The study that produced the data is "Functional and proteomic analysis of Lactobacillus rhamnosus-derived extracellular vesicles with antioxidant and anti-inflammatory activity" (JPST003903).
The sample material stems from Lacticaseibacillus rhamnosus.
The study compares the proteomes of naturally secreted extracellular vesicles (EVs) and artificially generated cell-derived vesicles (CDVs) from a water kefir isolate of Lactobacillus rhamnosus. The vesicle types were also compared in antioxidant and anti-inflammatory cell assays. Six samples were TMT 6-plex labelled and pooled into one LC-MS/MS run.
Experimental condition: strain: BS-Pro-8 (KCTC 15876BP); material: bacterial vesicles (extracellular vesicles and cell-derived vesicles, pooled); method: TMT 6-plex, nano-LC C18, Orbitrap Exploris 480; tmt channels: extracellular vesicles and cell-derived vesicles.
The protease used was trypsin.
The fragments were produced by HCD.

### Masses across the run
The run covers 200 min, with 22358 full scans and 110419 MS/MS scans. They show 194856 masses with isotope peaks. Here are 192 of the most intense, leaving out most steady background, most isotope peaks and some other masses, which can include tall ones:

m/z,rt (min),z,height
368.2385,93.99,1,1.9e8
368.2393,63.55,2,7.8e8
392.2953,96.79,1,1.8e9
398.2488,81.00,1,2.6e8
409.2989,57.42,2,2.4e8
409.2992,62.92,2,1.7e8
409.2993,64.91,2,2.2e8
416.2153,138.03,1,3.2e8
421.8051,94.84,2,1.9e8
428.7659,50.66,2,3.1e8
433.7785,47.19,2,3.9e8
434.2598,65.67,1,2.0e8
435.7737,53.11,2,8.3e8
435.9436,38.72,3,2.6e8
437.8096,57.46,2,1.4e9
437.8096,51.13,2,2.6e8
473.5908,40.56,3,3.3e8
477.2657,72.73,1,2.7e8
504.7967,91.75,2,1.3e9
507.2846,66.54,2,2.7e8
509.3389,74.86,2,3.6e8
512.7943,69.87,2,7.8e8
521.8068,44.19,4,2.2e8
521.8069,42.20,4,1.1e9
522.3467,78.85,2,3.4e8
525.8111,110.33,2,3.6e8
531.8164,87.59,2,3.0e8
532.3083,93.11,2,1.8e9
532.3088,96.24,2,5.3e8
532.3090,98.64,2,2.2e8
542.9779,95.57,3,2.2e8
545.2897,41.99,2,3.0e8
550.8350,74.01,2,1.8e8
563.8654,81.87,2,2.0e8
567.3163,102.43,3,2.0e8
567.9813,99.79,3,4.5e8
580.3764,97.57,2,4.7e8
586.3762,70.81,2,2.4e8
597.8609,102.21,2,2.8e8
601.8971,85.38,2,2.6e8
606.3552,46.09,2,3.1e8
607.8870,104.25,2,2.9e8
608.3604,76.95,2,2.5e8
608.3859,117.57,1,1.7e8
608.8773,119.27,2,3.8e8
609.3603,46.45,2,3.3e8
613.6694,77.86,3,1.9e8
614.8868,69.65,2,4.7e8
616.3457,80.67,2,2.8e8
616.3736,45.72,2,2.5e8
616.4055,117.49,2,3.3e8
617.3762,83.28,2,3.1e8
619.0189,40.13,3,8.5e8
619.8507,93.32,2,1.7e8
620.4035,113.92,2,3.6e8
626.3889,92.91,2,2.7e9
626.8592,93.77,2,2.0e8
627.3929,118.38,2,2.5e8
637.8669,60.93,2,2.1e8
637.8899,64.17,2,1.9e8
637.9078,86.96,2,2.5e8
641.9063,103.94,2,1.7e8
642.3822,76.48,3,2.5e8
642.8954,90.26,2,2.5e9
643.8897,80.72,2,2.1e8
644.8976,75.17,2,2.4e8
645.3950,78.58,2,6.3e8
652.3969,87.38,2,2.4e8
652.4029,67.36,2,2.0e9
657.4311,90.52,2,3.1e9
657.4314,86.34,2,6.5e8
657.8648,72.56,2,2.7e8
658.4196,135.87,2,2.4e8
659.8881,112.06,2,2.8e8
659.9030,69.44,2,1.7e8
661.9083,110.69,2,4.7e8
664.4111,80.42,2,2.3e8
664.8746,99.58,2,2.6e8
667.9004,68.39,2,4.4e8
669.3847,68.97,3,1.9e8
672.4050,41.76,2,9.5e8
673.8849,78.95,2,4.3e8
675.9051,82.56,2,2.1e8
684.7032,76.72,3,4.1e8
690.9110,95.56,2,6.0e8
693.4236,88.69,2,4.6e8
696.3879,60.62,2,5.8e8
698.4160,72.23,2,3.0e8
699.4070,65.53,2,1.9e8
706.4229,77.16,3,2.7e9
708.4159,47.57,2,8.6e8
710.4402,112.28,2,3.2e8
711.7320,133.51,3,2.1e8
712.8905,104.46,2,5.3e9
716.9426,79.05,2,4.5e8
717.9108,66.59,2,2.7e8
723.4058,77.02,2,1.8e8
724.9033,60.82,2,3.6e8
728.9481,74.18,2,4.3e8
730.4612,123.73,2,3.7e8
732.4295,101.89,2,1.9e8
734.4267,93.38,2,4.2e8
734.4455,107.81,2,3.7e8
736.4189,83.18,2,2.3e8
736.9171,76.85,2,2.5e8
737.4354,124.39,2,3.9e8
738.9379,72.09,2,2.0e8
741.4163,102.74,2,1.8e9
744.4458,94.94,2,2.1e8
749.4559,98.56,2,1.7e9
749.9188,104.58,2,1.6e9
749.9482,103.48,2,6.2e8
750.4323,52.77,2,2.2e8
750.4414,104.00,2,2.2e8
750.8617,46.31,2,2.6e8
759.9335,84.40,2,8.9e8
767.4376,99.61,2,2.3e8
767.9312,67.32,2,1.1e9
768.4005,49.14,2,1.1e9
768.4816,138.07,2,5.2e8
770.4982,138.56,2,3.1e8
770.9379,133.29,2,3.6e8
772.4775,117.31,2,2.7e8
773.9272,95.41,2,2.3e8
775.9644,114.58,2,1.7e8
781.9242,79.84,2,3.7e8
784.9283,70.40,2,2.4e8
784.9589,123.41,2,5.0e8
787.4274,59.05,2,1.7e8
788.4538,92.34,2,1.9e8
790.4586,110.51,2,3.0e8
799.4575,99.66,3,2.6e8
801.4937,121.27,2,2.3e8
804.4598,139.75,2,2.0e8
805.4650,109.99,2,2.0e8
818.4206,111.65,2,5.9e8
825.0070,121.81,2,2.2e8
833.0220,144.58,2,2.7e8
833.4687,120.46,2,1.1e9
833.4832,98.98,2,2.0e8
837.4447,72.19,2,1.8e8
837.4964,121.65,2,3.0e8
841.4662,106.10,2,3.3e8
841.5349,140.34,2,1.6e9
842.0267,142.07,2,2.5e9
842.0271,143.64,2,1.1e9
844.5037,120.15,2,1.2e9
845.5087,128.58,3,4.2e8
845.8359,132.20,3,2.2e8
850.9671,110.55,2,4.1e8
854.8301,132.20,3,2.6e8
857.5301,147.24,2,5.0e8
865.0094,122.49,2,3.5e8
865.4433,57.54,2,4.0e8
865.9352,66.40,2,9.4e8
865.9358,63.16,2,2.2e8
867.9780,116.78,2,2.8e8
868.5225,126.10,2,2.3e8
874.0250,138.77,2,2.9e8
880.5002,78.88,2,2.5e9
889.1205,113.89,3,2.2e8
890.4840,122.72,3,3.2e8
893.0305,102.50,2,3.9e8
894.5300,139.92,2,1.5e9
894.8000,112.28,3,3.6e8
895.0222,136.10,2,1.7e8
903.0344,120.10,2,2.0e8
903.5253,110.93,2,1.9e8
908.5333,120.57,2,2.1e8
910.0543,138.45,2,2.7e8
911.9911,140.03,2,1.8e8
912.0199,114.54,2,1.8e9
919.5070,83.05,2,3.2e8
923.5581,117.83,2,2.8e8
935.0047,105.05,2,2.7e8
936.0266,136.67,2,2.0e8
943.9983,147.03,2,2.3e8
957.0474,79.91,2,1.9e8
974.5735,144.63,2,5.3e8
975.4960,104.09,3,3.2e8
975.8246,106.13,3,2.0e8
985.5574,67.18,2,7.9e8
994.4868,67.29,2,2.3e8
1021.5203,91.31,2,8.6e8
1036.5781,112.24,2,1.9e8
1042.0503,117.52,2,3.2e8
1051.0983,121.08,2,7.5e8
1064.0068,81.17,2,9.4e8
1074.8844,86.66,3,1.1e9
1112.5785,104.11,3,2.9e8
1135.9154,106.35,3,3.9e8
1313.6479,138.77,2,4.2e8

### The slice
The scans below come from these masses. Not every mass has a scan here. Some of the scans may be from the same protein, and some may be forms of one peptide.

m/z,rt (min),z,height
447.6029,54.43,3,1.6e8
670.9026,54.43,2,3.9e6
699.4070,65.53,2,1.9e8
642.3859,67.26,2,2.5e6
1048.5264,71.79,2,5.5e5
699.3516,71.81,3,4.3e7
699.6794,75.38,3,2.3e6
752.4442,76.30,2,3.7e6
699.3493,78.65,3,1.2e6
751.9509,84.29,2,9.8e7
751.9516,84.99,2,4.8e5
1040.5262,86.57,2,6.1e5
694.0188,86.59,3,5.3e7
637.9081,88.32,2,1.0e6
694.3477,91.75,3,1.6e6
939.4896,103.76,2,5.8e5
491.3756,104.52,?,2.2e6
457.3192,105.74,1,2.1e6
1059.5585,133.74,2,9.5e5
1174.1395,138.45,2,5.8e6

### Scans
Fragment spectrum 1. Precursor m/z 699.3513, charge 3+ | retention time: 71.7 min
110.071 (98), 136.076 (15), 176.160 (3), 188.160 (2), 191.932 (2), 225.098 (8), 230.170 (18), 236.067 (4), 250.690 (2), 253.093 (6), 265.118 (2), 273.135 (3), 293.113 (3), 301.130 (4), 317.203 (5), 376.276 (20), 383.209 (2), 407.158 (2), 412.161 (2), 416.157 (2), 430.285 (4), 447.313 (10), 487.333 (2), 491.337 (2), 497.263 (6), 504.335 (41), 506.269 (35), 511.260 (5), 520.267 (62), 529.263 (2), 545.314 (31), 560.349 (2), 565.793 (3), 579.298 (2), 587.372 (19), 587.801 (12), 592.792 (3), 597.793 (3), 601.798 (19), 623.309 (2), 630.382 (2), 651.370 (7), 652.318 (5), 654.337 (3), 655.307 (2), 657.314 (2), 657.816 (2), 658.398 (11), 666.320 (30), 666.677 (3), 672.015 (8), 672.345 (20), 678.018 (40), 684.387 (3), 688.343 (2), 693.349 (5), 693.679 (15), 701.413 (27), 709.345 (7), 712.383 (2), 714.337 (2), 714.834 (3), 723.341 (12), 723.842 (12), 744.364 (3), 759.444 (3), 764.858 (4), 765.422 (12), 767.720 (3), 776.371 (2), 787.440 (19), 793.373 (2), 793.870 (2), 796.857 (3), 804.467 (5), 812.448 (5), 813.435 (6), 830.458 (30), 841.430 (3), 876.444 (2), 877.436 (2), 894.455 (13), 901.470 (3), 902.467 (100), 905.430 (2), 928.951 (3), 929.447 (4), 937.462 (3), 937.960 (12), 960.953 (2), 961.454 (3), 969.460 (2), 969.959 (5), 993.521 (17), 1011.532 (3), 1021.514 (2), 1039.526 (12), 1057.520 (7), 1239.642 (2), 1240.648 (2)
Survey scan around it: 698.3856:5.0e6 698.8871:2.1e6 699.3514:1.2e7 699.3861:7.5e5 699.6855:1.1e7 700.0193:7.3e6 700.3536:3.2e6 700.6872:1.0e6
Sequences that fit:
- [+229.1629]-SIDLEDHYENM[+15.9949]GAK[+229.1629]: 0.99
Source protein: Chaperonin GroEL (groL, A0AAP8J127)
Matched peaks: 110.071: Imm-H; 136.076: Imm-Y; 225.098: int. DH-CO; 230.170: cleaved tag; 253.093: int. DH; 265.118: int. YE-CO; 273.135: int. HY-CO; 293.113: int. YE; 301.130: int. HY; 317.203: b1; 376.276: y1; 383.209: y5++; 407.158: int. YEN; 416.157: int. DHY; 430.285: b2; 447.313: y2; 497.263: y7-CH4SO++; 504.335: y3; 511.260: b7-H2O++; 520.267: b7++; 529.263: y7++; 545.314: b3; 565.793: y8-CH4SO++; 587.372: y4-CH4SO; 592.792: b8-H2O++; 597.793: y8++; 601.798: b8++; 623.309: y9-CH4SO++; 651.370: y4; 655.307: y9++; 657.314: b9-H2O++; 657.816: b9-H2O++ isotope; 658.398: b4; 666.320: b9++; 678.018: precursor-CH4SO+++; 693.349: precursor-H2O+++; 693.679: precursor-NH3+++; 701.413: y5-CH4SO; 714.337: b10-H2O++; 714.834: b10-NH3++; 723.341: b10++; 723.842: b10++ isotope; 759.444: a5; 776.371: y11++; 787.440: b5; 796.857: b11++; 830.458: y6-CH4SO; 876.444: y6-H2O; 877.436: y6-NH3; 894.455: y6; 902.467: b6; 993.521: y7-CH4SO; 1011.532: a7; 1021.514: b7-H2O; 1039.526: b7; 1057.520: y7

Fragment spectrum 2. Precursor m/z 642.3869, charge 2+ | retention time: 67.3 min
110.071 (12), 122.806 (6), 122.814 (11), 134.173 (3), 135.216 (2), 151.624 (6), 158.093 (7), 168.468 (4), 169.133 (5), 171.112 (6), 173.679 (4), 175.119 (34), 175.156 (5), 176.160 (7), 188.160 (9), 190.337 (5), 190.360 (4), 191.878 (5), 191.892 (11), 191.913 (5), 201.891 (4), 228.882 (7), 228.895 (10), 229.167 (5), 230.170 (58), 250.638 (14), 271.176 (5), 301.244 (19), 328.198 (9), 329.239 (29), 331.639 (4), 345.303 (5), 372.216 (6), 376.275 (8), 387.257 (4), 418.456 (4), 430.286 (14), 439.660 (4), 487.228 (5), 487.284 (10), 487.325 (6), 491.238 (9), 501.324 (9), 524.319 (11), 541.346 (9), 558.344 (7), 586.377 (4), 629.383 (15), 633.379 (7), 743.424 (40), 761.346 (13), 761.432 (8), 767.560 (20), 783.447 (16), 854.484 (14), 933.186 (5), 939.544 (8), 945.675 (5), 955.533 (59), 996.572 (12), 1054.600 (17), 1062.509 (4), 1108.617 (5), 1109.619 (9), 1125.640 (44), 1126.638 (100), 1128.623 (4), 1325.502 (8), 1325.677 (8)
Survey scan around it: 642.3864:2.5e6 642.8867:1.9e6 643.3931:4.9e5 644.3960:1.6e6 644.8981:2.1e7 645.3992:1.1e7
Sequences that fit:
- [+229.1629]-VTAGANPVGIR: 0.99
Source protein: Chaperonin GroEL (groL, A0AAP8J127)
Matched peaks: 158.093: y1-NH3; 175.119: y1; 230.170: cleaved tag; 271.176: y5++; 301.244: a1; 328.198: y6++; 329.239: b1; 430.286: b2; 501.324: b3; 524.319: y5-NH3; 541.346: y5; 558.344: b4; 629.383: b5; 633.379: precursor-H2O++; 743.424: b6; 783.447: y8; 854.484: y9; 939.544: b8; 955.533: y10; 996.572: b9

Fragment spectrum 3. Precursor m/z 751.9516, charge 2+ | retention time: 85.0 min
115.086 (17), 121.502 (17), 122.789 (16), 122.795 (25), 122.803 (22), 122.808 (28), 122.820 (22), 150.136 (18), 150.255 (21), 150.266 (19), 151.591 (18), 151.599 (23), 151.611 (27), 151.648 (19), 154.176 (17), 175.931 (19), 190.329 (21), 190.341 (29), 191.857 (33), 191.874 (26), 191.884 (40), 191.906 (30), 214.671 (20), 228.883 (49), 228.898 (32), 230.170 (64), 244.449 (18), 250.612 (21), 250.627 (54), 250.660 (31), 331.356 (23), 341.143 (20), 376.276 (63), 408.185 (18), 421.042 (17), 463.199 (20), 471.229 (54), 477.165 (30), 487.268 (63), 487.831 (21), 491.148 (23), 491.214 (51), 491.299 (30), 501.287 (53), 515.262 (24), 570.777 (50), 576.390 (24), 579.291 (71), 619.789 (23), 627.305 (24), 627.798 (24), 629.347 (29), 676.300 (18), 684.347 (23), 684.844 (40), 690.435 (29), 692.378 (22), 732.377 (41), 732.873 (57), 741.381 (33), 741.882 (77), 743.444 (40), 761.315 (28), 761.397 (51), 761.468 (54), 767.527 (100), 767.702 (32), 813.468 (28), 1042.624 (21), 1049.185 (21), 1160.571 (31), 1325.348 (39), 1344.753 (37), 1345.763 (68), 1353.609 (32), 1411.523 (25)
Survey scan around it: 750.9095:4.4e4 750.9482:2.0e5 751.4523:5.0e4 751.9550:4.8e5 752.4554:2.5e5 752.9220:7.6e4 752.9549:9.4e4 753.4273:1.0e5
Sequences that fit:
- [+229.1629]-GVDQLANTVK[+229.1629]: 0.90
Source protein: Chaperonin GroEL (groL, A0AAP8J127)
Matched peaks: 230.170: cleaved tag; 376.276: y1; 501.287: b3; 576.390: y3; 629.347: b4; 690.435: y4; 743.444: precursor-NH3++; 761.468: y5; 813.468: b6

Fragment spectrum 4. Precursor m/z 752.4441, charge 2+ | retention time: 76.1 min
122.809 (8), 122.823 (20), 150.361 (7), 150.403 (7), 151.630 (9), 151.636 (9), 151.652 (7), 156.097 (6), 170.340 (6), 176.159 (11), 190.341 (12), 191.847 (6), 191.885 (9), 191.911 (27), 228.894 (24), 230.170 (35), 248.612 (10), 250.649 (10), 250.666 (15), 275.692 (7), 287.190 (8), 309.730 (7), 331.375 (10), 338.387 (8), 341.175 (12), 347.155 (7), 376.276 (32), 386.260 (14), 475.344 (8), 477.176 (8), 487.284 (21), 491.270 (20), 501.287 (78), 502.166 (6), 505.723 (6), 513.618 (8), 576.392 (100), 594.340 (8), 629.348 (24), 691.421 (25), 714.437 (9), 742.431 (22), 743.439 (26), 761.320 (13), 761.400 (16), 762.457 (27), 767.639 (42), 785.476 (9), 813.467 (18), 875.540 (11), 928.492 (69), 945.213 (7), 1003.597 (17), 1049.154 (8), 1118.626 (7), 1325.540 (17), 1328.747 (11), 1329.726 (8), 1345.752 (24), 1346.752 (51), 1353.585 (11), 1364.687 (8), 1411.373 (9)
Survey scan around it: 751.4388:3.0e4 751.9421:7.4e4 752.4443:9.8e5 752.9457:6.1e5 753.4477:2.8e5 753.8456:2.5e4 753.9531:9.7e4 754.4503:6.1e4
Compared with scan 3, this peptide measures about 0.99 Da heavier. Recurring here: that scan's b3, b4, b6, y1 and y3. Shifted by that mass: scan 3's y4 to 691.421, y5 to 762.457.
Sequences that fit:
- [+229.1629]-GVDQLAN[+0.9840]TVK[+229.1629]: 0.99
Source protein: Chaperonin GroEL (groL, A0AAP8J127)
Matched peaks: 230.170: cleaved tag; 287.190: b1; 376.276: y1; 386.260: b2; 475.344: y2; 501.287: b3; 576.392: y3; 629.348: b4; 691.421: y4; 714.437: a5; 742.431: b5; 743.439: precursor-H2O++; 762.457: y5; 785.476: a6; 813.467: b6; 875.540: y6; 928.492: b7; 1003.597: y7; 1118.626: y8

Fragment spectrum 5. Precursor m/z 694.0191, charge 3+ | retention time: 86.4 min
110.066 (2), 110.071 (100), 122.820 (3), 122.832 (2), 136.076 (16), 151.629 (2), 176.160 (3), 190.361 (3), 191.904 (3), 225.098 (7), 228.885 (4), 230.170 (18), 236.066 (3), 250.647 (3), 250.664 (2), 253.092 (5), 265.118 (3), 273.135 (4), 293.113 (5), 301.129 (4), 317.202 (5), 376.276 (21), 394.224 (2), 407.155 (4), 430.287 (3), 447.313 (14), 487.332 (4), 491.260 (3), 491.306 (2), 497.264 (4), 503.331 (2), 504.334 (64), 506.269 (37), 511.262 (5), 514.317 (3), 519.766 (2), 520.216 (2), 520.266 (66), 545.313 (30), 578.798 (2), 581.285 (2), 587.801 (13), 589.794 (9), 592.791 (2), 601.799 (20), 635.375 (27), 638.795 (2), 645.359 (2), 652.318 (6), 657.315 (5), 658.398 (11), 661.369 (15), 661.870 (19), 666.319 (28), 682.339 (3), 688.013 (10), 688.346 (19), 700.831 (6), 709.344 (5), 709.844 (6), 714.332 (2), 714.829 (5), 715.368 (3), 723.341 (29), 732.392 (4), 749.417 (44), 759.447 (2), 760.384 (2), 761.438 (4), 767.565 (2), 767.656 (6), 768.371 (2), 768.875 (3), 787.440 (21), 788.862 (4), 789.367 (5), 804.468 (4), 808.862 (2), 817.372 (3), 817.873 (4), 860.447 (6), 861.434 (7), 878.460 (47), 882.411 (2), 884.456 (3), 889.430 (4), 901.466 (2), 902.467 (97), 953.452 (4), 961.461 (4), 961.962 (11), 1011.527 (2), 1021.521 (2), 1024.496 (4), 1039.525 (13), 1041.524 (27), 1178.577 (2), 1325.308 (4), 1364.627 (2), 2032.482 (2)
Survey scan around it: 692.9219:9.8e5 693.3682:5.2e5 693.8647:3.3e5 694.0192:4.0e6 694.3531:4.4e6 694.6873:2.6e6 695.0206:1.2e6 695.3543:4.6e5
Relative to scan 1, this peptide measures about 16.00 Da lighter. Shared peaks include scan 1's b7, b7++, b8++, b9++, b10++, y1, y2 and y3. Moved by the same mass, divided by the ion's charge: scan 1's b11++ to 788.862, y4 to 635.375, y6 to 878.460, y7 to 1041.524, y8++ to 589.794.
Sequences that fit:
- [+229.1629]-SIDLEDHYENMGAK[+229.1629]: 0.99
Source protein: Chaperonin GroEL (groL, A0AAP8J127)
Matched peaks: 110.071: Imm-H; 136.076: Imm-Y; 225.098: int. DH-CO; 230.170: cleaved tag; 253.092: int. DH; 265.118: int. YE-CO; 273.135: int. HY-CO; 293.113: int. YE; 301.129: int. HY; 317.202: b1; 376.276: y1; 407.155: int. YEN; 430.287: b2; 447.313: y2; 504.334: y3; 511.262: b7-H2O++; 520.266: b7++; 545.313: b3; 581.285: y8-NH3++; 589.794: y8++; 592.791: b8-H2O++; 601.799: b8++; 635.375: y4; 638.795: y9-NH3++; 657.315: b9-H2O++; 658.398: b4; 666.319: b9++; 688.013: precursor-H2O+++; 688.346: precursor-NH3+++; 714.332: b10-H2O++; 714.829: b10-NH3++; 723.341: b10++; 732.392: y5-NH3; 749.417: y5; 759.447: a5; 768.371: y11++; 768.875: y11++ isotope; 787.440: b5; 788.862: b11++; 789.367: b11++ isotope; 808.862: b12-NH3++; 817.372: b12++; 817.873: b12++ isotope; 860.447: y6-H2O; 861.434: y6-NH3; 878.460: y6; 884.456: b6-H2O; 902.467: b6; 1011.527: a7; 1021.521: b7-H2O; 1024.496: y7-NH3; 1039.525: b7; 1041.524: y7; 1178.577: y8

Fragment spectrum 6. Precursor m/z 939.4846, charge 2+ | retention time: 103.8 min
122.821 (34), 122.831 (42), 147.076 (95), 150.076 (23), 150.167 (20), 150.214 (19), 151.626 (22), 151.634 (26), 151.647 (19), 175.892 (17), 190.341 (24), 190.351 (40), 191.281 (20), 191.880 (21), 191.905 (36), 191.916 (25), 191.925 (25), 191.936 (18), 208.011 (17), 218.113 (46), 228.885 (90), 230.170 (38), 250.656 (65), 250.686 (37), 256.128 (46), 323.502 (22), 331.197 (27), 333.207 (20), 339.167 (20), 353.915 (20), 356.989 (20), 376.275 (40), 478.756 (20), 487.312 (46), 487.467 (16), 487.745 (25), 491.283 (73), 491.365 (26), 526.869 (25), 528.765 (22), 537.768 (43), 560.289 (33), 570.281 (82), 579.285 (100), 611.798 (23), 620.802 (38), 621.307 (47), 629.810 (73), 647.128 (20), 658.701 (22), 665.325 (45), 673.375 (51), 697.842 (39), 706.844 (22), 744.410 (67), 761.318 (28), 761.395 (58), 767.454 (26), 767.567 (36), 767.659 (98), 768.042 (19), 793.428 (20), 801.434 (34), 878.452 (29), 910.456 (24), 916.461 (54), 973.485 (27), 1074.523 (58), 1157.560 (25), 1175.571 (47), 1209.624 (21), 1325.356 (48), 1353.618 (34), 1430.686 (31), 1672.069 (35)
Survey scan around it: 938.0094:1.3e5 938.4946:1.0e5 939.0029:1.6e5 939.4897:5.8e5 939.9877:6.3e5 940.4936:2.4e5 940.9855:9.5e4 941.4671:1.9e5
Sequences that fit:
- [+229.1629]-TNDIAGDGTTTATVLAQ: 0.99
Source protein: Chaperonin GroEL (groL, A0AAP8J127)
Matched peaks: 147.076: y1; 218.113: y2; 230.170: cleaved tag; 331.197: y3; 560.289: b3; 673.375: b4; 744.410: b5; 801.434: b6; 916.461: b7; 973.485: b8; 1074.523: b9; 1157.560: b10-H2O; 1175.571: b10; 1430.686: b13-H2O

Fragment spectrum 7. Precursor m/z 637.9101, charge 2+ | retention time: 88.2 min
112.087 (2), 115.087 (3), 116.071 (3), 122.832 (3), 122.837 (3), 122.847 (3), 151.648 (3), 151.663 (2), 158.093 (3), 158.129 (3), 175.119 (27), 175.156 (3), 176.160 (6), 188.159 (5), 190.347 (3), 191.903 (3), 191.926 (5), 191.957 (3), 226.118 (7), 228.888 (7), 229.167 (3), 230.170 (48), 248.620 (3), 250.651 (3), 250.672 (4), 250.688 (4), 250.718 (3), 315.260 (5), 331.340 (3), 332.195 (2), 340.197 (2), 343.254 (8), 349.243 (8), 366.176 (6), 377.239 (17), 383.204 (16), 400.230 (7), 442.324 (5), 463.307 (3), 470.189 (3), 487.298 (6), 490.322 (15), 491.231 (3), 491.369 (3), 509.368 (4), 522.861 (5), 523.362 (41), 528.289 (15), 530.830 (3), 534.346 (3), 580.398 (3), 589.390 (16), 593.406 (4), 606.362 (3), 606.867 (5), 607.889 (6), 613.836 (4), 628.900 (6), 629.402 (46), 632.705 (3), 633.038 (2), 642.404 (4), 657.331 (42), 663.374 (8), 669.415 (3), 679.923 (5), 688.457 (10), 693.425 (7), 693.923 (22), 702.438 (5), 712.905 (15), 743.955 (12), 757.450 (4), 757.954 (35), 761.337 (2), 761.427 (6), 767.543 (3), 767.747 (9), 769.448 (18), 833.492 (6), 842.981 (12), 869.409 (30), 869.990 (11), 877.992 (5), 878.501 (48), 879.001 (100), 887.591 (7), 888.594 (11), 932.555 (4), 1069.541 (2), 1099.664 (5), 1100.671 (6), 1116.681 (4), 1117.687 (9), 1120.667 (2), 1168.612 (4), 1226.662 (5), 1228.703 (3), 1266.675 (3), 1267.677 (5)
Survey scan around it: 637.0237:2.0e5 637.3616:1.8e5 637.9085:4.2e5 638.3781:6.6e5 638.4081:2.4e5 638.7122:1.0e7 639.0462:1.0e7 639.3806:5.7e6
Sequences that fit:
- [+229.1629]-LVAEVASK[+229.1629]: 0.90
Source protein: Chaperonin GroEL (groL, A0AAP8J127)
Matched peaks: 230.170: cleaved tag; 315.260: a1; 343.254: b1; 442.324: b2; 463.307: y2; 534.346: y3; 628.900: precursor-H2O++; 629.402: precursor-NH3++; 642.404: b4; 833.492: y6; 932.555: y7
Apparently also in the isolation window: [+229.1629]-FIVVK[+229.1629]PDEQPQR, charge 3, m/z 638.71; its peaks: 175.119: y1; 400.230: y3; 490.322: b2; 528.289: y4; 589.390: b3; 657.331: y5; 688.457: b4; 869.409: y7; 1226.662: y8

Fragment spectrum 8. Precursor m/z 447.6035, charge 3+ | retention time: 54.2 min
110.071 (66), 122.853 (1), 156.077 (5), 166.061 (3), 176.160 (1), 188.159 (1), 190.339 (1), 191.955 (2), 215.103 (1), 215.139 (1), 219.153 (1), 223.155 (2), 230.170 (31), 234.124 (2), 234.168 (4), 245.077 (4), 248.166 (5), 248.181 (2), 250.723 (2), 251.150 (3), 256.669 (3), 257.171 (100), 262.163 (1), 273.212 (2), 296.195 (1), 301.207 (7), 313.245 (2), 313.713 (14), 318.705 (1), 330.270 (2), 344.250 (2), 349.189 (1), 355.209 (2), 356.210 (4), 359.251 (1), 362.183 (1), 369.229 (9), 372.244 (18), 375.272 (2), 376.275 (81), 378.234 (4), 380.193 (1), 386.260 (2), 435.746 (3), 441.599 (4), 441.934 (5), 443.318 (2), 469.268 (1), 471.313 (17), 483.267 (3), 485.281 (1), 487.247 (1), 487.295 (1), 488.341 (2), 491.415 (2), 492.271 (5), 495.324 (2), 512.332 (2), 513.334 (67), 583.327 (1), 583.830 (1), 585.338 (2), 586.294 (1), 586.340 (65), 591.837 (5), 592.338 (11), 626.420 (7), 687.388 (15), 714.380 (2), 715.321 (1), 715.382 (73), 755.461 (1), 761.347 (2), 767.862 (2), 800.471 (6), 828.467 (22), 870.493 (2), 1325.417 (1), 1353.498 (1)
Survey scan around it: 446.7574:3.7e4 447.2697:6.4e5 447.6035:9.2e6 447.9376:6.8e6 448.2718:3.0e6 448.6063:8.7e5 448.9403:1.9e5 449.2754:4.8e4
Sequences that fit:
- [+229.1629]-AAVDELHK[+229.1629]: 0.99
Source protein: Chaperonin GroEL (groL, A0AAP8J127)
Matched peaks: 110.071: Imm-H; 215.103: int. VD; 223.155: int. LH-CO; 230.170: cleaved tag; 245.077: int. DE; 251.150: int. LH; 257.171: y2++; 273.212: a1; 301.207: b1; 313.713: y3++; 344.250: a2; 359.251: y1-NH3; 362.183: int. ELH-H2O; 369.229: y4-H2O++; 372.244: b2; 376.275: y1; 378.234: y4++; 380.193: int. ELH; 435.746: y5++; 441.599: precursor-H2O+++; 441.934: precursor-H2O+++ isotope; 443.318: a3; 471.313: b3; 483.267: b7++; 485.281: y6++; 495.324: y2-H2O; 513.334: y2; 586.340: b4; 626.420: y3; 687.388: a5; 715.382: b5; 755.461: y4; 800.471: a6; 828.467: b6; 870.493: y5

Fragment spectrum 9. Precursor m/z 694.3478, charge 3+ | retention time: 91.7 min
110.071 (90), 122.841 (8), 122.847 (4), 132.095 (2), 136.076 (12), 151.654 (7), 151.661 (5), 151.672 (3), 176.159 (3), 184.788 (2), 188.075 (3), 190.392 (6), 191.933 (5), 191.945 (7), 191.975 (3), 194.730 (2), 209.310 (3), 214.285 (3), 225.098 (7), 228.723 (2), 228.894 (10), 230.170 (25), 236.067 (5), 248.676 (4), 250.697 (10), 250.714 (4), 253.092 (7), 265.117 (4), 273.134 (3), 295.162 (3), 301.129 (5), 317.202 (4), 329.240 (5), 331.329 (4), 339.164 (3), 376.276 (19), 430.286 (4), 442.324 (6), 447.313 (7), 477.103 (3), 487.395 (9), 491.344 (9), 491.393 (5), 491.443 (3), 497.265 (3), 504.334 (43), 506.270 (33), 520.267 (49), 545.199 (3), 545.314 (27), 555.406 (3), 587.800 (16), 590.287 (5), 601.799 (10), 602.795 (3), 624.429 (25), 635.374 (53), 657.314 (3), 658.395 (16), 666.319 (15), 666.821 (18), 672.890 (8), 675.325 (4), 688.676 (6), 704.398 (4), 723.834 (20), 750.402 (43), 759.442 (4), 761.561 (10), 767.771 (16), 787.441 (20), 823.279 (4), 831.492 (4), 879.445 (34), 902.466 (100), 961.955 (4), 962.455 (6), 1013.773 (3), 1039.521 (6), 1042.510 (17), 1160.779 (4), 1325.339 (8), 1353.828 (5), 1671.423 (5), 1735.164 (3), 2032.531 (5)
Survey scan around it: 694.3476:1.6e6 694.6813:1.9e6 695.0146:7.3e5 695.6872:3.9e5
Relative to scan 5, this peptide measures about 0.99 Da heavier. The peaks in common include scan 5's b7, b7++, b8++, b9++, y1, y2, y3 and y4. Shifted by that mass, divided by the ion's charge: scan 5's b10++ to 723.834, y5 to 750.402, y6 to 879.445, y7 to 1042.510, y8++ to 590.287.
Sequences that fit:
- [+229.1629]-SIDLEDHYEN[+0.9840]MGAK[+229.1629]: 0.99
Source protein: Chaperonin GroEL (groL, A0AAP8J127)
Matched peaks: 110.071: Imm-H; 136.076: Imm-Y; 225.098: int. DH-CO; 230.170: cleaved tag; 253.092: int. DH; 273.134: int. HY-CO; 301.129: int. HY; 317.202: b1; 376.276: y1; 430.286: b2; 447.313: y2; 504.334: y3; 520.267: b7++; 545.199: int. EDHY; 545.314: b3; 590.287: y8++; 601.799: b8++; 635.374: y4; 657.314: b9-H2O++; 658.395: b4; 666.319: b9++; 666.821: b9++ isotope; 688.676: precursor-NH3+++; 723.834: b10++; 750.402: y5; 759.442: a5; 787.441: b5; 879.445: y6; 902.466: b6; 1039.521: b7; 1042.510: y7

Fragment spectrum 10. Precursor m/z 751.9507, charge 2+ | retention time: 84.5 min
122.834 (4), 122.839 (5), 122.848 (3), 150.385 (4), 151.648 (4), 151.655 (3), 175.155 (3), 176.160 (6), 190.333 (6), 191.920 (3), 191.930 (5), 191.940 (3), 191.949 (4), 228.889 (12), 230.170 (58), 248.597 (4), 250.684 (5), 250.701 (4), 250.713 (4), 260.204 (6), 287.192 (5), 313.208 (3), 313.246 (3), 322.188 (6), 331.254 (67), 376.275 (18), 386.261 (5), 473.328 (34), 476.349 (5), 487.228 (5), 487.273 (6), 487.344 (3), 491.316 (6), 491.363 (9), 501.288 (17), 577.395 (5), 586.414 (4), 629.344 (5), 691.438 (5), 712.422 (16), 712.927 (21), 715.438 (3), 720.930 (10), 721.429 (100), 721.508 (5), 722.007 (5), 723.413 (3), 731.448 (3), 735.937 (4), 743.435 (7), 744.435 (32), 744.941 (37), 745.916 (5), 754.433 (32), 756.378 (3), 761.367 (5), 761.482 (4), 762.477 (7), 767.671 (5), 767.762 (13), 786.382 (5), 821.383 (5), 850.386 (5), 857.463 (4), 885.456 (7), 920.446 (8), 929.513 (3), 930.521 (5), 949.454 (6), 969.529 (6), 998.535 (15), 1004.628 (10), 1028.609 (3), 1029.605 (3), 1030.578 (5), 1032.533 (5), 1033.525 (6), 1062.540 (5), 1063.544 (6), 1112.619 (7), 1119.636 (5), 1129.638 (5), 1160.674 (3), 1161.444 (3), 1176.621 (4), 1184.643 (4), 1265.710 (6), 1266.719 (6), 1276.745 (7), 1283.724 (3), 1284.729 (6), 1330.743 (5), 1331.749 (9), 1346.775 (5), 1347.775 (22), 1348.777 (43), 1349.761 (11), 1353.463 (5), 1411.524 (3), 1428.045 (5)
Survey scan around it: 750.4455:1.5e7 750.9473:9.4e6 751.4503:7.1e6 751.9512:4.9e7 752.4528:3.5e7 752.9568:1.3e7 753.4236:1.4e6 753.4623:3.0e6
The same precursor as scan 3. The peaks in common include that scan's b3, b4, y1 and y5.
Sequences that fit:
- [+229.1629]-GVDQLANTVK[+229.1629]: 0.90
Source protein: Chaperonin GroEL (groL, A0AAP8J127)
Matched peaks: 230.170: cleaved tag; 287.192: b1; 376.275: y1; 386.261: b2; 501.288: b3; 629.344: b4; 743.435: precursor-NH3++; 761.482: y5

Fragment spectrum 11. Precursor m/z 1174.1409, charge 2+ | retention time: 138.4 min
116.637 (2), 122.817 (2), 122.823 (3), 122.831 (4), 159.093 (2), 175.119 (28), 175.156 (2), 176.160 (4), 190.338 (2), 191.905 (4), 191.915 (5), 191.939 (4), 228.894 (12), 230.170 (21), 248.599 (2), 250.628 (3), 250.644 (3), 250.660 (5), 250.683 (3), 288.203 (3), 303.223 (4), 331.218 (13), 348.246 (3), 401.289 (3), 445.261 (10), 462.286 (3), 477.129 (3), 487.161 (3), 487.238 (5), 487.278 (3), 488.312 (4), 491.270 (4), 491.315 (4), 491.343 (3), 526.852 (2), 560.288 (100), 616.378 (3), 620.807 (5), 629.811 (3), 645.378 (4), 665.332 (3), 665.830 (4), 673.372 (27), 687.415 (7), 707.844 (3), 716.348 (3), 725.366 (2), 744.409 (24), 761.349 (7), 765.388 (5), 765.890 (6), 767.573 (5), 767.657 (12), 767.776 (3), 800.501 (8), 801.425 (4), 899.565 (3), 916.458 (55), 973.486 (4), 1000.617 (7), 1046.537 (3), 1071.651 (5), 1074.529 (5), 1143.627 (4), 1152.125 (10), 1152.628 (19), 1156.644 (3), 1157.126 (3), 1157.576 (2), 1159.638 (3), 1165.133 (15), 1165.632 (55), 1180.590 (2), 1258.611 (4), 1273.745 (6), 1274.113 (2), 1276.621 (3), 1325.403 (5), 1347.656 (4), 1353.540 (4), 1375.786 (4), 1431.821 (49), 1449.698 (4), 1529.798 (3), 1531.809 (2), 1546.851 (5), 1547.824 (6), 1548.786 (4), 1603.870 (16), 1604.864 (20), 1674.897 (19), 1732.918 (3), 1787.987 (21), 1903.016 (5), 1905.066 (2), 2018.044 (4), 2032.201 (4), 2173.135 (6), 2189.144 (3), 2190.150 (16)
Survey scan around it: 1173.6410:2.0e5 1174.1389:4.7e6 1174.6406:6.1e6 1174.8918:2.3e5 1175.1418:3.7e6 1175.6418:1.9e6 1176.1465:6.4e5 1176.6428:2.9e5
Relative to scan 6, the neutral mass is about 469.31 Da heavier. Shared peaks include scan 6's b3, b4, b5, b6, b7, b8 and b9. Shifted by that mass: that scan's y1 to 616.378 (y5 here), y2 to 687.415 (y6 here), y3 to 800.501 (y7 here).
Sequences that fit:
- [+229.1629]-TNDIAGDGTTTATVLAQSIIR: 0.99
Source protein: Chaperonin GroEL (groL, A0AAP8J127)
Matched peaks: 175.119: y1; 230.170: cleaved tag; 288.203: y2; 303.223: a1; 331.218: b1; 401.289: y3; 445.261: b2; 560.288: b3; 616.378: y5; 645.378: a4; 673.372: b4; 687.415: y6; 744.409: b5; 800.501: y7; 801.425: b6; 899.565: y8; 916.458: b7; 973.486: b8; 1000.617: y9; 1046.537: a9; 1071.651: y10; 1074.529: b9; 1157.576: b10-H2O; 1165.133: precursor-H2O++; 1165.632: precursor-NH3++; 1258.611: b11-H2O; 1273.745: y12; 1276.621: b11; 1347.656: b12; 1431.821: y14; 1546.851: y15; 1603.870: y16; 1604.864: y16 isotope; 1674.897: y17; 1787.987: y18; 1903.016: y19; 2173.135: b20

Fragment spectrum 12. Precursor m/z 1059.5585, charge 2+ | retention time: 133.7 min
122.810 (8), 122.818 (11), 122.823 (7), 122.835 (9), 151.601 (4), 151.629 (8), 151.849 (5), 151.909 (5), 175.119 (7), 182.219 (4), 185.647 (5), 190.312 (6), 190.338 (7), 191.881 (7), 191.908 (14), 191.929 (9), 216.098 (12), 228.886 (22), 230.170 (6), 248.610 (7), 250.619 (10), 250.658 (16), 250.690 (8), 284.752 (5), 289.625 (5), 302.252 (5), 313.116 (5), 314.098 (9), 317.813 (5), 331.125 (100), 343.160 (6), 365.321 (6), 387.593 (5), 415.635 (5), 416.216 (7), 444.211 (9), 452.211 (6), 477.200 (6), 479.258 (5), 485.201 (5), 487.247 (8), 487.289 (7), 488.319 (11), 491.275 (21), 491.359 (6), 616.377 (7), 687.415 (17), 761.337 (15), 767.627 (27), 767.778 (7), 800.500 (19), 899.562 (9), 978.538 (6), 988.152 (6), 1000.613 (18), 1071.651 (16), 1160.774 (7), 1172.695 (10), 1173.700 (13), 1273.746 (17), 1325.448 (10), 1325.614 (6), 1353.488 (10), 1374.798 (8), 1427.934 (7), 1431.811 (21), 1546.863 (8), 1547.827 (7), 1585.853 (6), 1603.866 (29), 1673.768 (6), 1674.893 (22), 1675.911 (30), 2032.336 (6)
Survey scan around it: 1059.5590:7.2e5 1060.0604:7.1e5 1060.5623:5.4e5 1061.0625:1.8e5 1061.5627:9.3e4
Relative to scan 11, the neutral mass is about 229.16 Da lighter. Shared peaks include scan 11's y7, y8, y9, y10, y12, y14, y16 and y17. Moved by the same mass: that scan's b2 to 216.098, b3 to 331.125, b4 to 444.211.
Sequences that fit:
- TNDIAGDGTTTATVLAQSIIR: 0.99
Source protein: Chaperonin GroEL (groL, A0AAP8J127)
Matched peaks: 175.119: y1; 216.098: b2; 313.116: b3-H2O; 314.098: b3-NH3; 331.125: b3; 343.160: int. NDI; 416.216: a4; 444.211: b4; 488.319: y4; 616.377: y5; 687.415: y6; 800.500: y7; 899.562: y8; 1000.613: y9; 1071.651: y10; 1172.695: y11; 1173.700: y11 isotope; 1273.746: y12; 1374.798: y13; 1431.811: y14; 1585.853: y16-H2O; 1603.866: y16; 1674.893: y17

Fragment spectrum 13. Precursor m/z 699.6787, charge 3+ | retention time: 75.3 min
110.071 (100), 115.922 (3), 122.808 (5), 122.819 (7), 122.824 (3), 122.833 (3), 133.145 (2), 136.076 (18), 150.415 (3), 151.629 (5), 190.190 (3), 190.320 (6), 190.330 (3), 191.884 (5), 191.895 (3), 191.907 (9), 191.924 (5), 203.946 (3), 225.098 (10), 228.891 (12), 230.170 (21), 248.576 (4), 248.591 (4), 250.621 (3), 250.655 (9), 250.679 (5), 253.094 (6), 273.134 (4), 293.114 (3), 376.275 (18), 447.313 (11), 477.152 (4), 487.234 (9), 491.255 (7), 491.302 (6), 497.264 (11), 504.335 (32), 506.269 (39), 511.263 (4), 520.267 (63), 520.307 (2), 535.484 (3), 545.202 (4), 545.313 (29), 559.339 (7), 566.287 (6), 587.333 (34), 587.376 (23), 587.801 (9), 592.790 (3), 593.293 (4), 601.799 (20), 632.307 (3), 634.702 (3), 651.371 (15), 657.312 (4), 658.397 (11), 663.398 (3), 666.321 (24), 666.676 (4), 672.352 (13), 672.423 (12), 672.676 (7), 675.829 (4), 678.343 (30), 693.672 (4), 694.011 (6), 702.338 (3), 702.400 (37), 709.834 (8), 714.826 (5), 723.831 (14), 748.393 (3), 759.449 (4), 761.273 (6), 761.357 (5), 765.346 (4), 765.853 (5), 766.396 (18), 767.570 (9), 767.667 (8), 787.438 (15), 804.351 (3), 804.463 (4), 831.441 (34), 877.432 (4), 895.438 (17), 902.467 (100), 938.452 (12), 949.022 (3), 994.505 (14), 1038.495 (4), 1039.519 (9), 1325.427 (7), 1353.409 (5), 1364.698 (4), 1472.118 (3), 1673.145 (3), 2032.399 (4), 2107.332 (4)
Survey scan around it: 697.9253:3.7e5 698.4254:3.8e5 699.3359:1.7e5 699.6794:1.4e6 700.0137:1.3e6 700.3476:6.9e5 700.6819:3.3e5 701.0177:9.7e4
Against scan 1, this peptide measures about 0.98 Da heavier. Recurring here: that scan's b7, b7++, b8++, b9++, y1, y2, y3 and y4. Moved by the same mass, divided by the ion's charge: scan 1's b10++ to 723.831, y6 to 895.438.
Sequences that fit:
- [+229.1629]-SIDLEDHYEN[+0.9840]M[+15.9949]GAK[+229.1629]: 0.99
Source protein: Chaperonin GroEL (groL, A0AAP8J127)
Matched peaks: 110.071: Imm-H; 136.076: Imm-Y; 225.098: int. DH-CO; 230.170: cleaved tag; 253.094: int. DH; 293.114: int. YE; 376.275: y1; 447.313: y2; 504.335: y3; 511.263: b7-H2O++; 520.267: b7++; 545.202: int. EDHY; 545.313: b3; 587.376: y4-CH4SO; 592.790: b8-H2O++; 593.293: b8-H2O++ isotope; 601.799: b8++; 651.371: y4; 657.312: b9-H2O++; 658.397: b4; 666.321: b9++; 678.343: precursor-CH4SO+++; 693.672: precursor-H2O+++; 694.011: precursor-NH3+++; 702.400: y5-CH4SO; 714.826: b10-H2O++; 723.831: b10++; 759.449: a5; 766.396: y5; 787.438: b5; 831.441: y6-CH4SO; 877.432: y6-H2O; 895.438: y6; 902.467: b6; 994.505: y7-CH4SO; 1039.519: b7

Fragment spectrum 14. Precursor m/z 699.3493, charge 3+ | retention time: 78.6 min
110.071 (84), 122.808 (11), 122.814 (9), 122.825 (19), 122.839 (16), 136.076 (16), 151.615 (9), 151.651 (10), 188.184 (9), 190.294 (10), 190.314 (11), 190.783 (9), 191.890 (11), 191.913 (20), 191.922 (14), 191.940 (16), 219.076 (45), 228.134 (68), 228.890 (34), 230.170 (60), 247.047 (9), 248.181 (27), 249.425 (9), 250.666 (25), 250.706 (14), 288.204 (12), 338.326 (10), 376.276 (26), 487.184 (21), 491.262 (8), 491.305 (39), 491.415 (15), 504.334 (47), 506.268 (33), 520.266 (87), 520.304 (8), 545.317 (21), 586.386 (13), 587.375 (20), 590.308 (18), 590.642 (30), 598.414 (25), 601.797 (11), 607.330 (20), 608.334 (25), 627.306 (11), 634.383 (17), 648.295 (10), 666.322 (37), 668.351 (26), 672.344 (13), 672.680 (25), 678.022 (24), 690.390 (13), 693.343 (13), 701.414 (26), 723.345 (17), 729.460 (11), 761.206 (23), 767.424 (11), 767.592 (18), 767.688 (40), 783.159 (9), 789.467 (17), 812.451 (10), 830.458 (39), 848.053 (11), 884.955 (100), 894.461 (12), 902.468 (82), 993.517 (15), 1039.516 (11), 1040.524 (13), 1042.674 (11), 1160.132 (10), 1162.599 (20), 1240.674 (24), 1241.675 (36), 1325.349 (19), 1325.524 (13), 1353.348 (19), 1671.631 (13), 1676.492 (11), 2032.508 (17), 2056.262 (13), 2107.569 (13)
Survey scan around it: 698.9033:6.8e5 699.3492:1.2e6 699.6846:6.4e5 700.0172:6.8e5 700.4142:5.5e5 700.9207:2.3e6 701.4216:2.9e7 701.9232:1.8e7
Same precursor as scan 1, but 7 min later. Recurring here: that scan's b7, b7++, b8++, b9++, b10++, y1, y3 and y6.
Sequences that fit:
- [+229.1629]-SIDLEDHYENM[+15.9949]GAK[+229.1629]: 0.99
Source protein: Chaperonin GroEL (groL, A0AAP8J127)
Matched peaks: 110.071: Imm-H; 136.076: Imm-Y; 230.170: cleaved tag; 376.276: y1; 504.334: y3; 520.266: b7++; 545.317: b3; 587.375: y4-CH4SO; 601.797: b8++; 666.322: b9++; 678.022: precursor-CH4SO+++; 693.343: precursor-H2O+++; 701.414: y5-CH4SO; 723.345: b10++; 830.458: y6-CH4SO; 894.461: y6; 902.468: b6; 993.517: y7-CH4SO; 1039.516: b7; 1040.524: b7 isotope

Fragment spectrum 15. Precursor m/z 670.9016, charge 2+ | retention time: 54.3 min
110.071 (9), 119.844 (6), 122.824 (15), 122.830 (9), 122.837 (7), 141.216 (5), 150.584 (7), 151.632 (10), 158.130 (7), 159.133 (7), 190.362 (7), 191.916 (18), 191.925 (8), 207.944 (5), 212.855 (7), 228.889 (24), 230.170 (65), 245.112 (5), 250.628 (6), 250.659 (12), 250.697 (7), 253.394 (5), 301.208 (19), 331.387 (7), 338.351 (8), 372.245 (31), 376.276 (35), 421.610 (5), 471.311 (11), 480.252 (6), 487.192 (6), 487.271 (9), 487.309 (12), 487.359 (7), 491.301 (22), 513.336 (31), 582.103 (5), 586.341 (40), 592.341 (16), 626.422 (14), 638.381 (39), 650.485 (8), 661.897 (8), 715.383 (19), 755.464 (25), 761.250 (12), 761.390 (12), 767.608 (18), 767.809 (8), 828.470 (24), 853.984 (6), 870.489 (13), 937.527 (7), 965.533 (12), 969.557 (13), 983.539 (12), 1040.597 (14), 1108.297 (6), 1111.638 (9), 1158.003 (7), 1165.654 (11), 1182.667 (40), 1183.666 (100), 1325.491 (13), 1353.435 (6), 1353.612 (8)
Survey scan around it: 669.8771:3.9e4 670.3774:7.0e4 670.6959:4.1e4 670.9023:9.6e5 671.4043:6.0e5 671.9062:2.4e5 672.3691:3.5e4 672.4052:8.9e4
Same neutral mass as scan 8, at another charge and at about the same time. The peaks in common include that scan's b4, b5, b6, y1, y2, y3, y4 and y5.
Sequences that fit:
- [+229.1629]-AAVDELHK[+229.1629]: 0.99
Source protein: Chaperonin GroEL (groL, A0AAP8J127)
Matched peaks: 110.071: Imm-H; 230.170: cleaved tag; 301.208: b1; 372.245: b2; 376.276: y1; 471.311: b3; 513.336: y2; 586.341: b4; 626.422: y3; 661.897: precursor-H2O++; 715.383: b5; 755.464: y4; 828.470: b6; 870.489: y5; 937.527: a7; 965.533: b7; 969.557: y6; 1040.597: y7

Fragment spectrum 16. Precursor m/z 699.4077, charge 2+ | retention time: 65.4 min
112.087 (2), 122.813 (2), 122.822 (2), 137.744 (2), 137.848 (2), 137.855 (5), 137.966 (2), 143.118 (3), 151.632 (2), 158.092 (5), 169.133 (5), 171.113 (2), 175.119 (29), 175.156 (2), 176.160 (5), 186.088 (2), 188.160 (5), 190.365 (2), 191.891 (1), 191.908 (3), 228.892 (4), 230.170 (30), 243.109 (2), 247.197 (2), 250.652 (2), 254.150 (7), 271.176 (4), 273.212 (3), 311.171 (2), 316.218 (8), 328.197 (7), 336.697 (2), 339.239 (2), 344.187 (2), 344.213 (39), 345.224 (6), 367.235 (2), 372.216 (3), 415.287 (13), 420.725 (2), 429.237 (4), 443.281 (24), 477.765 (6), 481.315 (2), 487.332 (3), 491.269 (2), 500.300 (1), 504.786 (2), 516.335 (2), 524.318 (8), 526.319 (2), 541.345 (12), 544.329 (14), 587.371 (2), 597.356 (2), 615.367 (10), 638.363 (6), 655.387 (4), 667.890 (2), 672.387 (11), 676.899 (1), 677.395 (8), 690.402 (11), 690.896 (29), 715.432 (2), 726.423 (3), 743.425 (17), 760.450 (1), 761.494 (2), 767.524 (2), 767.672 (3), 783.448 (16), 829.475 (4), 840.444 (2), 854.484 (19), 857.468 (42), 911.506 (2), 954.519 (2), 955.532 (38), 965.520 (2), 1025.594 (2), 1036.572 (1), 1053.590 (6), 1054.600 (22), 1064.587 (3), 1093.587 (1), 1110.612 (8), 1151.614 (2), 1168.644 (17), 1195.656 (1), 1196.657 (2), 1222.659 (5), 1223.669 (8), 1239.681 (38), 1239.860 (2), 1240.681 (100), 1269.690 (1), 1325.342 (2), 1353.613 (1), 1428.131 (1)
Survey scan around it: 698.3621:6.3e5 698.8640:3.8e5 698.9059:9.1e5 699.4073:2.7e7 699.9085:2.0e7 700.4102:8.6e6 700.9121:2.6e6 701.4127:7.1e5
Compared with scan 2, this peptide measures about 114.04 Da heavier. Shared peaks include that scan's y1, y5, y6++, y8, y9 and y10. Shifted by that mass: that scan's b1 to 443.281 (b2 here), b2 to 544.329 (b3 here), b3 to 615.367 (b4 here), b4 to 672.387 (b5 here), b5 to 743.425 (b6 here).
Sequences that fit:
- [+229.1629]-NVTAGANPVGIR: 0.99
Source protein: Chaperonin GroEL (groL, A0AAP8J127)
Matched peaks: 112.087: Imm-R-NH3; 143.118: int. GI-CO; 158.092: y1-NH3; 171.113: int. GI; 175.119: y1; 186.088: int. AN; 230.170: cleaved tag; 243.109: int. GAN; 254.150: int. PVG; 271.176: y2-NH3; 311.171: int. NPV; 316.218: a1; 328.197: y6++; 344.213: b1; 345.224: y3; 367.235: int. PVGI; 415.287: a2; 443.281: b2; 516.335: a3; 524.318: y5-NH3; 526.319: b3-H2O; 541.345: y5; 544.329: b3; 587.371: a4; 597.356: b4-H2O; 615.367: b4; 638.363: y6-NH3; 655.387: y6; 672.387: b5; 690.402: precursor-H2O++; 690.896: precursor-NH3++; 715.432: a6; 726.423: y7; 743.425: b6; 783.448: y8; 829.475: a7; 840.444: b7-NH3; 854.484: y9; 857.468: b7; 954.519: b8; 955.532: y10; 1025.594: a9; 1036.572: b9-NH3; 1053.590: b9; 1054.600: y11; 1093.587: b10-NH3; 1110.612: b10

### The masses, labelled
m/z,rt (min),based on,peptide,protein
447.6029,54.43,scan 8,[+229.1629]-AAVDELHK[+229.1629],groL
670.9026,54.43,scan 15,[+229.1629]-AAVDELHK[+229.1629],groL
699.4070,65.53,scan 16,[+229.1629]-NVTAGANPVGIR,groL
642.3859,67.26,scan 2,[+229.1629]-VTAGANPVGIR,groL
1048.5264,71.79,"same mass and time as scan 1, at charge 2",[+229.1629]-SIDLEDHYENM[+15.9949]GAK[+229.1629],groL
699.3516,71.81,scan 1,[+229.1629]-SIDLEDHYENM[+15.9949]GAK[+229.1629],groL
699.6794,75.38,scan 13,[+229.1629]-SIDLEDHYEN[+0.9840]M[+15.9949]GAK[+229.1629],groL
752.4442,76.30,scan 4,[+229.1629]-GVDQLAN[+0.9840]TVK[+229.1629],groL
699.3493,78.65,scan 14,[+229.1629]-SIDLEDHYENM[+15.9949]GAK[+229.1629],groL
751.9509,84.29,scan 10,[+229.1629]-GVDQLANTVK[+229.1629],groL
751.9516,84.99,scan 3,[+229.1629]-GVDQLANTVK[+229.1629],groL
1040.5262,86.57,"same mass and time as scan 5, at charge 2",[+229.1629]-SIDLEDHYENMGAK[+229.1629],groL
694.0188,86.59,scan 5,[+229.1629]-SIDLEDHYENMGAK[+229.1629],groL
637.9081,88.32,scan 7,[+229.1629]-LVAEVASK[+229.1629],groL
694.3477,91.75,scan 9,[+229.1629]-SIDLEDHYEN[+0.9840]MGAK[+229.1629],groL
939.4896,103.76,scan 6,[+229.1629]-TNDIAGDGTTTATVLAQ,groL
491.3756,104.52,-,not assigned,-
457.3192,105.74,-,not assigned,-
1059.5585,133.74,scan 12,TNDIAGDGTTTATVLAQSIIR,groL
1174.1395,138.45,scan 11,[+229.1629]-TNDIAGDGTTTATVLAQSIIR,groL

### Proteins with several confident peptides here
- Scans 1, 2, 3, 4, 5, 6, 7, 8, 9, 10, 11, 12, 13, 14, 15 and 16: 8 peptides of Chaperonin GroEL (groL, A0AAP8J127). These scans cover residues 18-27, 58-100, 105-116 and 125-132 of its 544 residues.